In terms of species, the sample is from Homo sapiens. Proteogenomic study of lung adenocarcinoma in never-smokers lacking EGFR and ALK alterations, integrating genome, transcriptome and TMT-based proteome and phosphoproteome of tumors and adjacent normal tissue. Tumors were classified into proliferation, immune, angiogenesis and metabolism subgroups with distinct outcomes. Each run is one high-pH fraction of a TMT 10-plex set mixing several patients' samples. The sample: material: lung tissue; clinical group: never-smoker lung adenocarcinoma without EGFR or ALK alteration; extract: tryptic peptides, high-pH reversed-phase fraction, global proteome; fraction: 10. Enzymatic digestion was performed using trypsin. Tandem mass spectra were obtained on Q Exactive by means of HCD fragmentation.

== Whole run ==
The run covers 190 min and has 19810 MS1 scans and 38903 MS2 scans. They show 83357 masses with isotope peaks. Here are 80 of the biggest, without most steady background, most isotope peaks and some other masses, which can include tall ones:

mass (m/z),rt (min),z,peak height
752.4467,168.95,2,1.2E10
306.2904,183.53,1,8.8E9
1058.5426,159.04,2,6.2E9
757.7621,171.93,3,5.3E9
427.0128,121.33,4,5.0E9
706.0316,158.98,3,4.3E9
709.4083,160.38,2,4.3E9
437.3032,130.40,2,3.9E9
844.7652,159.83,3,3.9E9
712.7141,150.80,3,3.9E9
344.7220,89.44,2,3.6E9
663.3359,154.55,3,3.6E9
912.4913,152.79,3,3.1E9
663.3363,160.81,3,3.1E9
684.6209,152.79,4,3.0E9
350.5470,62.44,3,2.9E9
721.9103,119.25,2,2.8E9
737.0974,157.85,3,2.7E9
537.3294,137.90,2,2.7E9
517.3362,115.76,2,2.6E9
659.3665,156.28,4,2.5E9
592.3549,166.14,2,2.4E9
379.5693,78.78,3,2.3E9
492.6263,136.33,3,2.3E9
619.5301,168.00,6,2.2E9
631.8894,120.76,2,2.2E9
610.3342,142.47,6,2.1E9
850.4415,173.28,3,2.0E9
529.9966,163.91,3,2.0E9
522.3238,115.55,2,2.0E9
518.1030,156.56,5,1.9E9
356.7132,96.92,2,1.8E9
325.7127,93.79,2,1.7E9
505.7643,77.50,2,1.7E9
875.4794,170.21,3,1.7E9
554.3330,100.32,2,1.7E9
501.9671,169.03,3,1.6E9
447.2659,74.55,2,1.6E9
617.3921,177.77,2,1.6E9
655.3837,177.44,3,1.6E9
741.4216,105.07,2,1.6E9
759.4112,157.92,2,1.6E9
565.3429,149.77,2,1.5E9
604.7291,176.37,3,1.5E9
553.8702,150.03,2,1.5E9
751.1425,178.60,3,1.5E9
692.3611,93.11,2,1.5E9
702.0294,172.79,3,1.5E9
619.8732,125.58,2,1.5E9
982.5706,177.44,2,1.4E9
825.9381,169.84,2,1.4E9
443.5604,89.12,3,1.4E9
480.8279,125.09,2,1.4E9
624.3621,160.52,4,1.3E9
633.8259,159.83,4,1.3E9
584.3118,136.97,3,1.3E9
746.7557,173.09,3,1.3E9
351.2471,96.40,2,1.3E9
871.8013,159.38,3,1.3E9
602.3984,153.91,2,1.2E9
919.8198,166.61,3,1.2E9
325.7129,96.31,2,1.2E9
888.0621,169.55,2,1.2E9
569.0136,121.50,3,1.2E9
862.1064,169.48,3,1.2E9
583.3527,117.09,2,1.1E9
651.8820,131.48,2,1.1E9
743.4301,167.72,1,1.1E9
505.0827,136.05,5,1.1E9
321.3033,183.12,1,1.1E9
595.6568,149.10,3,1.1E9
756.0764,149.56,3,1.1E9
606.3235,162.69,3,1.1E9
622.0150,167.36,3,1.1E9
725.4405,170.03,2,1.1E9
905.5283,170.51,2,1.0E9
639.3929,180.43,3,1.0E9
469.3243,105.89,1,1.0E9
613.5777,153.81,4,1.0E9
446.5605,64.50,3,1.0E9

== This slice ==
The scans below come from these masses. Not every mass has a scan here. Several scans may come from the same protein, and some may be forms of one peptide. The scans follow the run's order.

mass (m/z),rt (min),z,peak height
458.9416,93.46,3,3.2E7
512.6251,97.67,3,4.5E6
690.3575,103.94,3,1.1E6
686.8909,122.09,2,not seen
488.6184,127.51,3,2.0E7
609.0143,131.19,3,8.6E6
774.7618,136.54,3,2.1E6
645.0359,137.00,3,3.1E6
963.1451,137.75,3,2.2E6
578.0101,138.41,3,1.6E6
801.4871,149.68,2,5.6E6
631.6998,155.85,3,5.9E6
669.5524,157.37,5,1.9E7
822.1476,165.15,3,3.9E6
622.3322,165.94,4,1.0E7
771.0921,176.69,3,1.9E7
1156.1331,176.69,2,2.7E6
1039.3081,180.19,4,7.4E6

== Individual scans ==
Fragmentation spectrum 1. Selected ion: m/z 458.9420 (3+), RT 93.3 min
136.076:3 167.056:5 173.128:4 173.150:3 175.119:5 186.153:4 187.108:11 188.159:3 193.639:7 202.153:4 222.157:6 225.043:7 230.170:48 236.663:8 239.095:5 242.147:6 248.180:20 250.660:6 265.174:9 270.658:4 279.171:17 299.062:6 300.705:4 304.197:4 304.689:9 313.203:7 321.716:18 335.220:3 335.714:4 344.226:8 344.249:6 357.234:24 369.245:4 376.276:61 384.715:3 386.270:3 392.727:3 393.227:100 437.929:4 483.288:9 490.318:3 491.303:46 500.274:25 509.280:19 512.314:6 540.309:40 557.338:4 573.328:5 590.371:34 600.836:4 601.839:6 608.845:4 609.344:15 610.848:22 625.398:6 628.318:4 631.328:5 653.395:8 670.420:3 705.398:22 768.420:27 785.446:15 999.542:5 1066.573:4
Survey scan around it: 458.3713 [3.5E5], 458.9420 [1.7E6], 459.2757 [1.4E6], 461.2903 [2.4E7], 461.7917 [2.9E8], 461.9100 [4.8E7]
Assignments: 393.227 -> b5^2; 376.276 -> y1; 230.170 -> intact tag; 491.303 -> y2; 540.309 -> b3-17; 590.371 -> y3; 768.420 -> b5-17; 500.274 -> b7^2; 705.398 -> y4; 279.171 -> b3^2; 785.446 -> b5; 483.288 -> b2-17; 653.395 -> b4-17; 193.639 -> b1^2; 250.660 -> b2^2; 242.147 -> b2-17^2; 999.542 -> b7; 557.338 -> b3; 335.714 -> b4^2; 270.658 -> b3-17^2; 384.715 -> b5-17^2; 670.420 -> b4; 386.270 -> b1
First choice: [+229.1629]-RNGIDVDK[+229.1629] (99%)

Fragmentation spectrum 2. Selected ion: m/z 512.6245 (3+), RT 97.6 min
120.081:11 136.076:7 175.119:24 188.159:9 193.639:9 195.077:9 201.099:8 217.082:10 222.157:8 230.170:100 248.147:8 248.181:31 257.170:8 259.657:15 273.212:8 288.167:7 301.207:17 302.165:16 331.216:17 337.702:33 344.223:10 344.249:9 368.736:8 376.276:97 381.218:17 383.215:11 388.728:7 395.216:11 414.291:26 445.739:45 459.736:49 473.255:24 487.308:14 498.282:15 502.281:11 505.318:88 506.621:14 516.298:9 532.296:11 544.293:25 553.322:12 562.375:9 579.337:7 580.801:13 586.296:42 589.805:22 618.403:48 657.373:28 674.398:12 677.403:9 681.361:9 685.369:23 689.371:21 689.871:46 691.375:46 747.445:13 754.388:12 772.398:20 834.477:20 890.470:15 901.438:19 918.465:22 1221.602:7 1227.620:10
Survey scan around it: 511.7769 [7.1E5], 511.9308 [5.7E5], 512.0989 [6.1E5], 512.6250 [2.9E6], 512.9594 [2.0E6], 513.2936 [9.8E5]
Assignments: 230.170 -> intact tag; 376.276 -> y1; 505.318 -> y2; 459.736 -> b6^2; 618.403 -> y3; 586.296 -> b3-17; 685.369 -> b4-17; 918.465 -> b6; 834.477 -> y5; 772.398 -> b5-17; 901.438 -> b6-17; 302.165 -> b3^2; 890.470 -> a6; 487.308 -> y2-18; 506.621 -> precursor-18^3; 580.801 -> b8^2; 747.445 -> y4; 395.216 -> b5^2; 193.639 -> b1^2
First choice: [+229.1629]-RC[+57.0215]GVSELEK[+229.1629] (99%)

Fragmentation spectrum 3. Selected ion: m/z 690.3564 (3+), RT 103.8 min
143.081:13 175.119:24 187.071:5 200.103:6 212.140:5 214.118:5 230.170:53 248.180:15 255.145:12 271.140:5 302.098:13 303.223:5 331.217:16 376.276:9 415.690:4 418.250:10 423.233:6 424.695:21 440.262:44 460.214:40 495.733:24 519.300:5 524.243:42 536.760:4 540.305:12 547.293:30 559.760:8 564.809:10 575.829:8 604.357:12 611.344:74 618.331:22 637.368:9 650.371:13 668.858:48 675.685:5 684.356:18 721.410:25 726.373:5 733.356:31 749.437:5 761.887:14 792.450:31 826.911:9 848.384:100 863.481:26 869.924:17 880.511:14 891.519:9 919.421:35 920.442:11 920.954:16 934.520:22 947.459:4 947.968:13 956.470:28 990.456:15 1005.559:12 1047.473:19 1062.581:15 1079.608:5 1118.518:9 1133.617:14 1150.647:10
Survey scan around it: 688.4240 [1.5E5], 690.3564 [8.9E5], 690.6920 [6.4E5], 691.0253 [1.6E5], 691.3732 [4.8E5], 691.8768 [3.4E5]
Assignments: 848.384 -> b6; 611.344 -> y14^2; 230.170 -> intact tag; 668.858 -> y15^2; 440.262 -> y4; 919.421 -> b7; 733.356 -> b5; 792.450 -> y8-17; 547.293 -> b3; 863.481 -> y9-17; 721.410 -> y7-17; 175.119 -> y1; 934.520 -> y10-17; 618.331 -> b4; 1047.473 -> b9; 684.356 -> precursor-18^3; 869.924 -> y19^2; 331.217 -> b1; 990.456 -> b8; 1062.581 -> y12-17; 761.887 -> y17^2; 1133.617 -> y13-17; 880.511 -> y9; 650.371 -> y6-17; 302.098 -> int. ADD; 947.968 -> b19^2; 143.081 -> int. AA; 255.145 -> y2-17; 540.305 -> y12^2; 1005.559 -> y11-17; 1150.647 -> y13; 418.250 -> b2; 1118.518 -> b10; 575.829 -> y13^2; 200.103 -> int. AAG; 423.233 -> y4-17; 726.373 -> y16^2; 187.071 -> int. AD; 519.300 -> a3; 214.118 -> int. AAA; 1079.608 -> y12; 303.223 -> a1; 271.140 -> int. AAGA
First choice: [+229.1629]-TSEADDAAGAAAAAARPAPR (99%)

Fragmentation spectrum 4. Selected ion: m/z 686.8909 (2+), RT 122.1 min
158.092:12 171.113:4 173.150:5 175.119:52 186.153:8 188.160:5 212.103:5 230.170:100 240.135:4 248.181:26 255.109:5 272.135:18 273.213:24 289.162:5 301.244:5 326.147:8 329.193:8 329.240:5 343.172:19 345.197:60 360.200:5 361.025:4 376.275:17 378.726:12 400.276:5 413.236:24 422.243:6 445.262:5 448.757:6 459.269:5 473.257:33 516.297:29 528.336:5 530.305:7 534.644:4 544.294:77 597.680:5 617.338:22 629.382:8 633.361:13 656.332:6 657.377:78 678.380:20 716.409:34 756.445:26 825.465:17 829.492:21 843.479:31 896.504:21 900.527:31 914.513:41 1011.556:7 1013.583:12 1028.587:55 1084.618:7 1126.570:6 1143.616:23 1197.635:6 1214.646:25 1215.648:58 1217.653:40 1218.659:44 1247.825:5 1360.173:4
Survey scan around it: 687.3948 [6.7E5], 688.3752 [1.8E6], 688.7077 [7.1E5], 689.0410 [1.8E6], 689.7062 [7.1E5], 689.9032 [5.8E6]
Assignments: 230.170 -> intact tag; 657.377 -> b4; 544.294 -> b3; 345.197 -> b1; 1028.587 -> y10; 175.119 -> y1; 914.513 -> b7; 716.409 -> y7; 473.257 -> b2; 843.479 -> b6; 900.527 -> y9; 516.297 -> a3; 756.445 -> b5; 617.338 -> y6; 896.504 -> b7-18; 829.492 -> y8; 678.380 -> precursor-17^2; 343.172 -> y3-17; 272.135 -> y2-17; 825.465 -> b6-18; 1013.583 -> b8; 158.092 -> y1-17; 629.382 -> a4; 1011.556 -> y10-17; 1084.618 -> b9; 530.305 -> y5; 360.200 -> y3; 445.262 -> a2; 289.162 -> y2; 459.269 -> y4; 171.113 -> int. AV
First choice: [+229.1629]-DQAIVSAVANR (99%)

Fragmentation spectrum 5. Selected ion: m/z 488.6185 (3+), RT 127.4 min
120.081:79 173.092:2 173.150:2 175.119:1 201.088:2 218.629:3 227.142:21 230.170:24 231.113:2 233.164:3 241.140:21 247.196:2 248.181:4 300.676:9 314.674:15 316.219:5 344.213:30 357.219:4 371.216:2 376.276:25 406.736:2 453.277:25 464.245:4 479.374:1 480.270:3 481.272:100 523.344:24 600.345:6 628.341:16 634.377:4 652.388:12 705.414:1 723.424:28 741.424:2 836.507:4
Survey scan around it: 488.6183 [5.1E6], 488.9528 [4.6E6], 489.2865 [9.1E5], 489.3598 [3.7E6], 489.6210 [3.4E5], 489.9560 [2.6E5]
Assignments: 481.272 -> b2; 120.081 -> F immonium; 344.213 -> b1; 723.424 -> y4; 453.277 -> a2; 376.276 -> y1; 523.344 -> y2; 230.170 -> intact tag; 241.140 -> b2^2; 628.341 -> b3; 314.674 -> b3^2; 652.388 -> y3; 600.345 -> a3; 316.219 -> a1; 836.507 -> y5; 464.245 -> b2-17; 634.377 -> y3-18; 371.216 -> b4^2; 201.088 -> int. AE; 406.736 -> b5^2; 173.092 -> int. AE-28; 741.424 -> b4; 705.414 -> y4-18
First choice: [+229.1629]-NHFIAEFK[+229.1629] (99%)

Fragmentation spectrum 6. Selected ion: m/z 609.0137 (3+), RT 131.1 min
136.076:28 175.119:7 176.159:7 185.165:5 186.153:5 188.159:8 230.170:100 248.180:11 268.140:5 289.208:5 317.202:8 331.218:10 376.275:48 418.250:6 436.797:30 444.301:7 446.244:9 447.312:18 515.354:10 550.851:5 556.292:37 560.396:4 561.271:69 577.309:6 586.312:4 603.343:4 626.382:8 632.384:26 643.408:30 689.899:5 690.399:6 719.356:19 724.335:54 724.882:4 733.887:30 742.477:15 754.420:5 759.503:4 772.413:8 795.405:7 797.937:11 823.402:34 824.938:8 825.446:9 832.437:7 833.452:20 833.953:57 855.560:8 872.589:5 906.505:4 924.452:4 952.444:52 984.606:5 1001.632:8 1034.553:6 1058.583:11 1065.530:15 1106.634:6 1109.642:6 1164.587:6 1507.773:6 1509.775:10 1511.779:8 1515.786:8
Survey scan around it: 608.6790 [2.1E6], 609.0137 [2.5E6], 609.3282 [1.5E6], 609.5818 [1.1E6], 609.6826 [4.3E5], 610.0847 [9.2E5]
Assignments: 230.170 -> intact tag; 561.271 -> b3; 724.335 -> b4; 952.444 -> b6; 376.275 -> y1; 823.402 -> b5; 643.408 -> y3-17; 436.797 -> y5^2; 136.076 -> Y immonium; 632.384 -> y8^2; 742.477 -> y4-17; 1065.530 -> b7; 515.354 -> y2-17; 446.244 -> b2; 1001.632 -> y6; 855.560 -> y5-17; 317.202 -> b1; 795.405 -> a5; 690.399 -> y9^2 iso1; 418.250 -> a2; 1164.587 -> b8; 984.606 -> y6-17; 754.420 -> y10^2; 289.208 -> a1; 689.899 -> y9^2; 550.851 -> y7^2; 872.589 -> y5; 759.503 -> y4; 724.882 -> b10^2; 924.452 -> a6
First choice: [+229.1629]-SEDYVELVQRK[+229.1629] selected as M+1 (99%)

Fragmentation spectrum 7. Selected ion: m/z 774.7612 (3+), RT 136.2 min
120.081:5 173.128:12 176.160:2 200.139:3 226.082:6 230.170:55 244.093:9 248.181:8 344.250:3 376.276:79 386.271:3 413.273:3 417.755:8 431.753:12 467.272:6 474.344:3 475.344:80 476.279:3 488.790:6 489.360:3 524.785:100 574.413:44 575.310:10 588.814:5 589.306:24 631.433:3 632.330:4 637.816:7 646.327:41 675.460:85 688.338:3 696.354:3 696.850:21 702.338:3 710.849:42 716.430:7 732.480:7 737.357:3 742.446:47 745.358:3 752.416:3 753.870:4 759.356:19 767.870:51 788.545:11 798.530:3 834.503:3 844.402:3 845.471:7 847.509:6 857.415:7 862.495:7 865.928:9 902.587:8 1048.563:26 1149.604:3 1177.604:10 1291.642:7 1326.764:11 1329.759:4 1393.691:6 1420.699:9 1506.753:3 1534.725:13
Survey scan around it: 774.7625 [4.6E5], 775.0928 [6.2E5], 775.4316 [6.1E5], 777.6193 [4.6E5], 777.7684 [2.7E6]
Assignments: 524.785 -> b7^2; 675.460 -> y4; 475.344 -> y2; 376.276 -> y1; 230.170 -> intact tag; 767.870 -> b11^2; 574.413 -> y3; 710.849 -> b10^2; 646.327 -> b9^2; 1048.563 -> b7; 589.306 -> b8^2; 759.356 -> b11-17^2; 1534.725 -> b11; 431.753 -> b5^2; 788.545 -> y5; 1177.604 -> b8; 1420.699 -> b10; 865.928 -> b13-18^2; 244.093 -> int. EN; 902.587 -> y6; 862.495 -> b5; 845.471 -> b5-17; 1291.642 -> b9; 637.816 -> b9-17^2; 716.430 -> b4-17; 467.272 -> b6^2; 226.082 -> int. EN-18; 120.081 -> F immonium; 386.271 -> b1; 834.503 -> a5; 702.338 -> b10-17^2; 1149.604 -> a8; 413.273 -> int. ITVV
First choice: [+229.1629]-RVTFEADENENITVVK[+229.1629] (99%)

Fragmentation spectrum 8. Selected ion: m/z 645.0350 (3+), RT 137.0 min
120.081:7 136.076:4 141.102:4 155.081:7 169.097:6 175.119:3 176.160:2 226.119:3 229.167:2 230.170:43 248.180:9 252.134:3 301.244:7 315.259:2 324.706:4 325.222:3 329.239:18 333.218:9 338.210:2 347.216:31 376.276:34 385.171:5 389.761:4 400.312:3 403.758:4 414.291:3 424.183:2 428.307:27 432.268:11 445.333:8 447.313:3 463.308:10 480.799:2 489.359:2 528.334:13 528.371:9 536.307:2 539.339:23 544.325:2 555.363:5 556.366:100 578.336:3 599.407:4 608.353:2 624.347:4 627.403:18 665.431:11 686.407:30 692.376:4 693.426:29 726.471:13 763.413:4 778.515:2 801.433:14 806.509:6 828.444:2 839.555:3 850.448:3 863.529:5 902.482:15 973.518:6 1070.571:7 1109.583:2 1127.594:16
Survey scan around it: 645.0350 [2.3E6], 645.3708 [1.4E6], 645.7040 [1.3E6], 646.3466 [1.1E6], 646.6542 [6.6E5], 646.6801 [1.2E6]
Assignments: 556.366 -> b3; 230.170 -> intact tag; 376.276 -> y1; 347.216 -> b4^2; 686.407 -> y3; 693.426 -> b4; 428.307 -> b2; 539.339 -> y2; 329.239 -> b1; 1127.594 -> y8; 902.482 -> y5; 801.433 -> y4; 432.268 -> b6^2; 665.431 -> a4; 528.371 -> a3; 1070.571 -> y7; 155.081 -> int. GP; 301.244 -> a1; 120.081 -> F immonium; 169.097 -> int. PA; 973.518 -> y6; 806.509 -> b5; 863.529 -> b6; 385.171 -> int. PATD; 136.076 -> Y immonium; 141.102 -> int. PA-28; 403.758 -> b5^2; 624.347 -> b10^2; 400.312 -> a2; 226.119 -> int. GPA; 1109.583 -> y8-18; 480.799 -> b7^2; 338.210 -> b4-18^2; 778.515 -> a5
First choice: [+229.1629]-VVQHLGPATDFYK[+229.1629] (99%)

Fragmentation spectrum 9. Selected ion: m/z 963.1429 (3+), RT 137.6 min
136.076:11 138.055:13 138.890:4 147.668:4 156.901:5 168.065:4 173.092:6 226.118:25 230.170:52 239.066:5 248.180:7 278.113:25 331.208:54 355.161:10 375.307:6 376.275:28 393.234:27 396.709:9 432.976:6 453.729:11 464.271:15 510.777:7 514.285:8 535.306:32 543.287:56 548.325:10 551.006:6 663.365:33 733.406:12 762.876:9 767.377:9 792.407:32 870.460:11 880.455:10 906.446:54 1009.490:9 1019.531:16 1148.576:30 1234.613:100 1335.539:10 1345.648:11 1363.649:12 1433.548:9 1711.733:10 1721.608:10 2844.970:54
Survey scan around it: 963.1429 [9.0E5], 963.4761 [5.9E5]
Assignments: 1234.613 -> y11; 543.287 -> y5; 906.446 -> b6; 331.208 -> y3; 230.170 -> intact tag; 663.365 -> b4; 792.407 -> b5; 535.306 -> b3; 1148.576 -> b8; 393.234 -> b1; 226.118 -> int. PQ; 278.113 -> int. YN; 1019.531 -> b7; 464.271 -> b2; 1363.649 -> y12; 1345.648 -> y12-18; 136.076 -> Y immonium; 880.455 -> y8; 355.161 -> int. EPQ; 767.377 -> y7
First choice: [+229.1629]-YAAQENLEYNVEPQEISHPDVGR (99%)

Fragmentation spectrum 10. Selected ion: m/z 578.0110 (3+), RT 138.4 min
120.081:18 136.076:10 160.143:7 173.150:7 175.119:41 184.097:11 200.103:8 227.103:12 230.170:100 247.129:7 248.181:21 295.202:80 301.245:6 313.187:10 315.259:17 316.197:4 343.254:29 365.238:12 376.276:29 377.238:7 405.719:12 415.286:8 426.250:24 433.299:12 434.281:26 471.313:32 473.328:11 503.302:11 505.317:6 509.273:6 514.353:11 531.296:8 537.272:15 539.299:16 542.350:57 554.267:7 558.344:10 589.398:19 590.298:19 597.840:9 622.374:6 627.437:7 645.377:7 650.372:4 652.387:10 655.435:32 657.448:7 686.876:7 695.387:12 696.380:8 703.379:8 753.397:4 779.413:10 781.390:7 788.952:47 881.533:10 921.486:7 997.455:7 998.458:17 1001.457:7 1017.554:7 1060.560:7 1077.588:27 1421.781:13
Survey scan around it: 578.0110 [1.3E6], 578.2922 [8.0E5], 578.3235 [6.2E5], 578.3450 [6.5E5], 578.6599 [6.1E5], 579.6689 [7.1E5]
Assignments: 230.170 -> intact tag; 295.202 -> y3^2; 542.350 -> b3; 175.119 -> y1; 655.435 -> b4; 471.313 -> b2; 343.254 -> b1; 1077.588 -> y7; 426.250 -> y5^2; 589.398 -> y3; 120.081 -> F immonium; 315.259 -> a1; 539.299 -> y7^2; 227.103 -> int. PE; 695.387 -> y10^2; 514.353 -> a3; 313.187 -> int. QAL; 881.533 -> b6; 200.103 -> int. QA; 415.286 -> int. GK[+229.1629]; 686.876 -> y10-17^2; 627.437 -> a4; 1060.560 -> y7-17
First choice: [+229.1629]-IQALPEFDGK[+229.1629]R (99%)

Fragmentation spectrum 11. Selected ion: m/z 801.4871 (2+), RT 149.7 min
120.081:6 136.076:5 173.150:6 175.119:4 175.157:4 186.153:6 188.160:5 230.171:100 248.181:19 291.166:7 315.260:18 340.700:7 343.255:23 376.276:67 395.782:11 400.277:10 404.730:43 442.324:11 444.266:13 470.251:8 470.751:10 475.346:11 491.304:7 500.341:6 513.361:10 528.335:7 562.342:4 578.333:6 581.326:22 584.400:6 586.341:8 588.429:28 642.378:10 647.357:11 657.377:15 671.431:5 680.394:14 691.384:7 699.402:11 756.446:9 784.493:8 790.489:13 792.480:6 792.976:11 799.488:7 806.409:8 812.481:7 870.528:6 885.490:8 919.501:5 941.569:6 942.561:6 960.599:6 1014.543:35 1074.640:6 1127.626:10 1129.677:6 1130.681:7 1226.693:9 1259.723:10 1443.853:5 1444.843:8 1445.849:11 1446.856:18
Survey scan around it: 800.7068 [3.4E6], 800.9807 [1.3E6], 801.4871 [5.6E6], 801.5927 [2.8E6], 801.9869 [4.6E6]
Assignments: 230.171 -> intact tag; 376.276 -> y1; 1014.543 -> b8; 588.429 -> y3; 343.255 -> b1; 315.260 -> a1; 790.489 -> y5; 792.976 -> precursor-17^2; 475.346 -> y2; 699.402 -> b5; 642.378 -> b4; 400.277 -> b2; 1259.723 -> y10; 1127.626 -> b9; 1226.693 -> b10; 784.493 -> a6; 812.481 -> b6; 528.335 -> b3; 1074.640 -> y8; 792.480 -> precursor-18^2; 960.599 -> y7; 500.341 -> a3
First choice: [+229.1629]-LGQNGISDLVK[+229.1629] (99%)

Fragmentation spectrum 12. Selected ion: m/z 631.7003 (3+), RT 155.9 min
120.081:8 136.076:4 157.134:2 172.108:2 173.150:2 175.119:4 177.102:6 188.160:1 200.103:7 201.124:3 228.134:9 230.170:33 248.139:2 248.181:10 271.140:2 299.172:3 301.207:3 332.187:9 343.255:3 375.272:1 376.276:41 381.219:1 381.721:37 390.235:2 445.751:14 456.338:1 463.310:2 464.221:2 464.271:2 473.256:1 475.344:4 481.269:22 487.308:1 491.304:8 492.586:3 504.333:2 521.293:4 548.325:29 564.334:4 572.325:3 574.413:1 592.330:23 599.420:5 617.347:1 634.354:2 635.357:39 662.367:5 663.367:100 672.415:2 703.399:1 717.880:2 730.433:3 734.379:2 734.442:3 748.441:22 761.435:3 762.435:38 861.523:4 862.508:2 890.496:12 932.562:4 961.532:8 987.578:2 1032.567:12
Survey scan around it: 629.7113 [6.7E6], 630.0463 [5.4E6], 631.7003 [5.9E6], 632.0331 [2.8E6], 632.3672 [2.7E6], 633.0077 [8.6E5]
Assignments: 663.367 -> b5; 376.276 -> y1; 635.357 -> y4; 762.435 -> b6; 230.170 -> intact tag; 548.325 -> y3; 592.330 -> b4; 748.441 -> y5; 1032.567 -> b9; 890.496 -> b7; 228.134 -> int. VQ; 491.304 -> y2; 961.532 -> b8; 200.103 -> int. QA; 861.523 -> y6; 564.334 -> a4; 136.076 -> Y immonium; 521.293 -> b3; 932.562 -> y7; 299.172 -> int. AVQ; 301.207 -> b1; 730.433 -> y5-18; 734.442 -> a6; 201.124 -> int. LS; 172.108 -> int. QA-28; 271.140 -> int. QAA; 464.271 -> b2; 617.347 -> y4-18
First choice: [+229.1629]-AYGAAVQAAILSGDK[+229.1629] (99%)

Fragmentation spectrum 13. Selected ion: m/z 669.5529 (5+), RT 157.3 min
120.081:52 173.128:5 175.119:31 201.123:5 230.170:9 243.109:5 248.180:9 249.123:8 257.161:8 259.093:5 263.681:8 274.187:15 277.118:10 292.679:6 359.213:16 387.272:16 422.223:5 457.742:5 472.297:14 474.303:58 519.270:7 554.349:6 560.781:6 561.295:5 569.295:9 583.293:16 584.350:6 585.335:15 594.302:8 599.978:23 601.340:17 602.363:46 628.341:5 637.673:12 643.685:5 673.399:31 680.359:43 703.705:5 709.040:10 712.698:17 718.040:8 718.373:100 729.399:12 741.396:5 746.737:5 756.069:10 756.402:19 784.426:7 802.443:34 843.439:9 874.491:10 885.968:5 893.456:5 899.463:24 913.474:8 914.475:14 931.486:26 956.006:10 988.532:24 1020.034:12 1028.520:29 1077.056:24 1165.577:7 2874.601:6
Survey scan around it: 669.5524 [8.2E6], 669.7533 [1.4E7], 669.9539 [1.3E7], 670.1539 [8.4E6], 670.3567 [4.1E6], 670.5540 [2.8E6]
Assignments: 718.373 -> b16^3; 474.303 -> y4; 120.081 -> F immonium; 602.363 -> y5; 680.359 -> b15^3; 802.443 -> y7; 175.119 -> y1; 673.399 -> y6; 1028.520 -> b7; 931.486 -> y8; 1077.056 -> b16^2; 899.463 -> b13^2; 599.978 -> b13^3; 756.402 -> b17^3 iso1; 601.340 -> b3; 583.293 -> b8^2; 359.213 -> b1; 387.272 -> y3; 274.187 -> y2; 585.335 -> y5-17; 914.475 -> b6; 472.297 -> b2; 1020.034 -> b15^2; 637.673 -> b14^3; 729.399 -> b4; 277.118 -> int. FE; 756.069 -> b17^3; 956.006 -> b14^2; 230.170 -> intact tag; 843.439 -> b5; 913.474 -> y8-18; 257.161 -> y2-17; 249.123 -> int. FE-28; 519.270 -> b11^3; 784.426 -> y7-18; 1165.577 -> b8; 292.679 -> y5-18^2; 584.350 -> y5-18; 201.123 -> int. SL; 243.109 -> int. QN; 885.968 -> y15-18^2; 173.128 -> int. SL-28; 259.093 -> int. EE
First choice: [+229.1629]-ELEQNANHPHRIEIQNIFEEAQSLVR (99%)

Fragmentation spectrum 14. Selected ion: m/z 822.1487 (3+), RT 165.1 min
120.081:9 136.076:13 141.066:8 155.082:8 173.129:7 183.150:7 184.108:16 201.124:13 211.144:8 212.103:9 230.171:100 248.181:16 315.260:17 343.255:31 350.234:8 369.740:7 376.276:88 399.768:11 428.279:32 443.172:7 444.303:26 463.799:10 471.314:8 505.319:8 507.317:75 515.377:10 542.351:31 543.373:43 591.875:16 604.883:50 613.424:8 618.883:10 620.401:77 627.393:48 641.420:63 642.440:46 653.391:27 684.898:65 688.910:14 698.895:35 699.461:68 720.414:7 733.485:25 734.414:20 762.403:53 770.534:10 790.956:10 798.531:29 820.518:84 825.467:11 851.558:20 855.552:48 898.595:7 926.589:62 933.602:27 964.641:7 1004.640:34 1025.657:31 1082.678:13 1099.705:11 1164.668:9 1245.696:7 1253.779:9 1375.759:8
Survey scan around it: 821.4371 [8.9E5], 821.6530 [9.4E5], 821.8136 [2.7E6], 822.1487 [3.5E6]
Assignments: 230.171 -> intact tag; 376.276 -> y1; 820.518 -> y5; 620.401 -> y3; 507.317 -> y2; 699.461 -> b5; 926.589 -> b8; 855.552 -> b7; 642.440 -> b4; 543.373 -> b3; 1004.640 -> y7; 343.255 -> b1; 1025.657 -> b9; 798.531 -> b6; 933.602 -> y6; 444.303 -> b2; 733.485 -> y4; 315.260 -> a1; 1082.678 -> b10; 201.124 -> int. TV; 515.377 -> a3; 770.534 -> a6; 1164.668 -> y8; 1375.759 -> y11-64; 898.595 -> a8; 173.129 -> int. TV-28
First choice: [+229.1629]-ITVVGVGAVGM[+15.9949]AC[+57.0215]AISILMK[+229.1629] (90%)

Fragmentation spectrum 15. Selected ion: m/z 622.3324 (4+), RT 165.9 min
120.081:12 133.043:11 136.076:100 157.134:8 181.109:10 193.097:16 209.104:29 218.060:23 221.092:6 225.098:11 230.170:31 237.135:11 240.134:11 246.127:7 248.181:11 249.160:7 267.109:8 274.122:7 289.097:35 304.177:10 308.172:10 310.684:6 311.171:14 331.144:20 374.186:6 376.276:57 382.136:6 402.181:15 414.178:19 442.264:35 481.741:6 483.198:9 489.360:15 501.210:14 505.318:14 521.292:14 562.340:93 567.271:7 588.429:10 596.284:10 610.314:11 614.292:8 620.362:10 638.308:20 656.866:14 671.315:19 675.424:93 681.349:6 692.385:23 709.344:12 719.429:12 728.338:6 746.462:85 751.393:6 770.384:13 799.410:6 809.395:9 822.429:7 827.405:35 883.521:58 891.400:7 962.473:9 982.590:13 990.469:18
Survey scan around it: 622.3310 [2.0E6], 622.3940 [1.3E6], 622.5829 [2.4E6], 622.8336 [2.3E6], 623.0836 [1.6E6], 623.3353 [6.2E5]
Assignments: 136.076 -> Y immonium; 562.340 -> y3; 675.424 -> y4; 746.462 -> y5; 883.521 -> y6; 376.276 -> y1; 442.264 -> y6^2; 827.405 -> b8; 289.097 -> int. AGC[+57.0215]; 230.170 -> intact tag; 209.104 -> int. HA; 218.060 -> int. GC[+57.0215]; 692.385 -> y11^2; 331.144 -> int. GC[+57.0215]L; 414.178 -> b3; 671.315 -> b6; 990.469 -> b9; 193.097 -> int. GY-28; 402.181 -> int. LAGC[+57.0215]; 501.210 -> b4; 656.866 -> y10^2; 505.318 -> y2; 982.590 -> y7; 770.384 -> b7; 120.081 -> F immonium; 225.098 -> int. HS; 237.135 -> int. VH; 133.043 -> C(cam) immonium; 181.109 -> int. HA-28; 596.284 -> b5-18; 308.172 -> int. VHA; 483.198 -> b4-18; 962.473 -> a9; 809.395 -> b8-18; 614.292 -> b5; 267.109 -> int. EH; 246.127 -> int. C[+57.0215]L-28; 274.122 -> int. C[+57.0215]L; 221.092 -> int. GY; 799.410 -> a8
First choice: FEHSLGVGYLAGC[+57.0215]LVHALGEK[+229.1629] (99%)

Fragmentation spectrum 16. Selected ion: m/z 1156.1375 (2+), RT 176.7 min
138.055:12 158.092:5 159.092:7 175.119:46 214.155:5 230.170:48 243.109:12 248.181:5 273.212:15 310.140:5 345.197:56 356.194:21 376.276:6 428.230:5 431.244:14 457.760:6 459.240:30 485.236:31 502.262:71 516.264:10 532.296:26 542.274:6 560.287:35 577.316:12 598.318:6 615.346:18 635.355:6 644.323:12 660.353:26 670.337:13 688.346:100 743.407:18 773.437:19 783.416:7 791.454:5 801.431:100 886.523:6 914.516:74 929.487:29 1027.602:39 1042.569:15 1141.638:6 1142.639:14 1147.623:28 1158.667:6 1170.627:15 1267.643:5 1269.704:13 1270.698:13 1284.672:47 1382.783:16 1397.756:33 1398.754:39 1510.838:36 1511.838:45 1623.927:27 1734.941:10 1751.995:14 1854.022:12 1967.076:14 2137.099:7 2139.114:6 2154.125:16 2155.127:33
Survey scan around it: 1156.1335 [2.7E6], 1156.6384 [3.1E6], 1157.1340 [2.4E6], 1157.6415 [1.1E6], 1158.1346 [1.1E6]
Assignments: 688.346 -> b4; 801.431 -> b5; 914.516 -> b6; 502.262 -> y4; 345.197 -> b1; 230.170 -> intact tag; 1284.672 -> y10; 175.119 -> y1; 1511.838 -> y12 iso1; 1398.754 -> y11 iso1; 1027.602 -> b7; 1510.838 -> y12; 560.287 -> b3; 1397.756 -> y11; 485.236 -> y4-17; 459.240 -> b2; 929.487 -> y7; 1147.623 -> precursor-17^2; 1623.927 -> y13; 660.353 -> a4; 532.296 -> a3; 356.194 -> int. INQ; 773.437 -> a5; 615.346 -> y5; 743.407 -> y6; 1382.783 -> b10; 1170.627 -> y9; 1042.569 -> y8; 1967.076 -> y16; 1751.995 -> y14; 431.244 -> a2; 1270.698 -> b9 iso1; 670.337 -> b4-18; 1269.704 -> b9; 243.109 -> int. NQ; 1734.941 -> y14-17; 159.092 -> W immonium; 783.416 -> b5-18; 542.274 -> b3-18; 886.523 -> a6; 1141.638 -> b8; 598.318 -> y5-17; 158.092 -> y1-17; 1267.643 -> y10-17; 428.230 -> int. QLW
First choice: [+229.1629]-DNTQLLINQLWQLPTER (99%)

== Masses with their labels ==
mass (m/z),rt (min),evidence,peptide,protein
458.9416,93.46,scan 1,[+229.1629]-RNGIDVDK[+229.1629],SAMHD1
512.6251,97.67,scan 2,[+229.1629]-RC[+57.0215]GVSELEK[+229.1629],PI4KA (or a close relative)
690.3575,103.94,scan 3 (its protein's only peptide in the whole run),[+229.1629]-TSEADDAAGAAAAAARPAPR,JMY (rests on one peptide)
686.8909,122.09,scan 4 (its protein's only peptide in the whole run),[+229.1629]-DQAIVSAVANR,POLR3C (rests on one peptide)
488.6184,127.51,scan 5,[+229.1629]-NHFIAEFK[+229.1629],HSPA8
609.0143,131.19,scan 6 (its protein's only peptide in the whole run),[+229.1629]-SEDYVELVQRK[+229.1629] selected as M+1,PLOD3 (rests on one peptide)
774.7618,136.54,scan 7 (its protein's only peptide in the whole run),[+229.1629]-RVTFEADENENITVVK[+229.1629],CHCHD3 (rests on one peptide)
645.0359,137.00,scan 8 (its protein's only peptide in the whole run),[+229.1629]-VVQHLGPATDFYK[+229.1629],SEC24B (rests on one peptide)
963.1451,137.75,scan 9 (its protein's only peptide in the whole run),[+229.1629]-YAAQENLEYNVEPQEISHPDVGR,FBXO21 (rests on one peptide)
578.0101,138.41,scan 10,[+229.1629]-IQALPEFDGK[+229.1629]R,HSP90B1 (or a close relative)
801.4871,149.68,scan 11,[+229.1629]-LGQNGISDLVK[+229.1629],LDHA
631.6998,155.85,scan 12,[+229.1629]-AYGAAVQAAILSGDK[+229.1629],HSPA8
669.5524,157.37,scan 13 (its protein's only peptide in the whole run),[+229.1629]-ELEQNANHPHRIEIQNIFEEAQSLVR,BAG5 (rests on one peptide)
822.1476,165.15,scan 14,[+229.1629]-ITVVGVGAVGM[+15.9949]AC[+57.0215]AISILMK[+229.1629],LDHA
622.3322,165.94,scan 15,FEHSLGVGYLAGC[+57.0215]LVHALGEK[+229.1629],SAMHD1
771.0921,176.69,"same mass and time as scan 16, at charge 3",[+229.1629]-DNTQLLINQLWQLPTER,RRS1
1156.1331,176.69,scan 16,[+229.1629]-DNTQLLINQLWQLPTER,RRS1
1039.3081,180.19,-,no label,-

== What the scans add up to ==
- Scans 1 and 15: 2 peptides of Deoxynucleoside triphosphate triphosphohydrolase SAMHD1 (SAMHD1, Q9Y3Z3). These scans cover residues 165-185 and 305-312 of its 626 residues.
- Scans 5 and 12: 2 peptides of Heat shock cognate 71 kDa protein (HSPA8, P11142). These scans cover residues 239-246 and 370-384 of its 646 residues.
- Scans 11 and 14: 2 peptides of L-lactate dehydrogenase A chain (LDHA, P00338). These scans cover residues 23-42 and 295-305 of its 332 residues.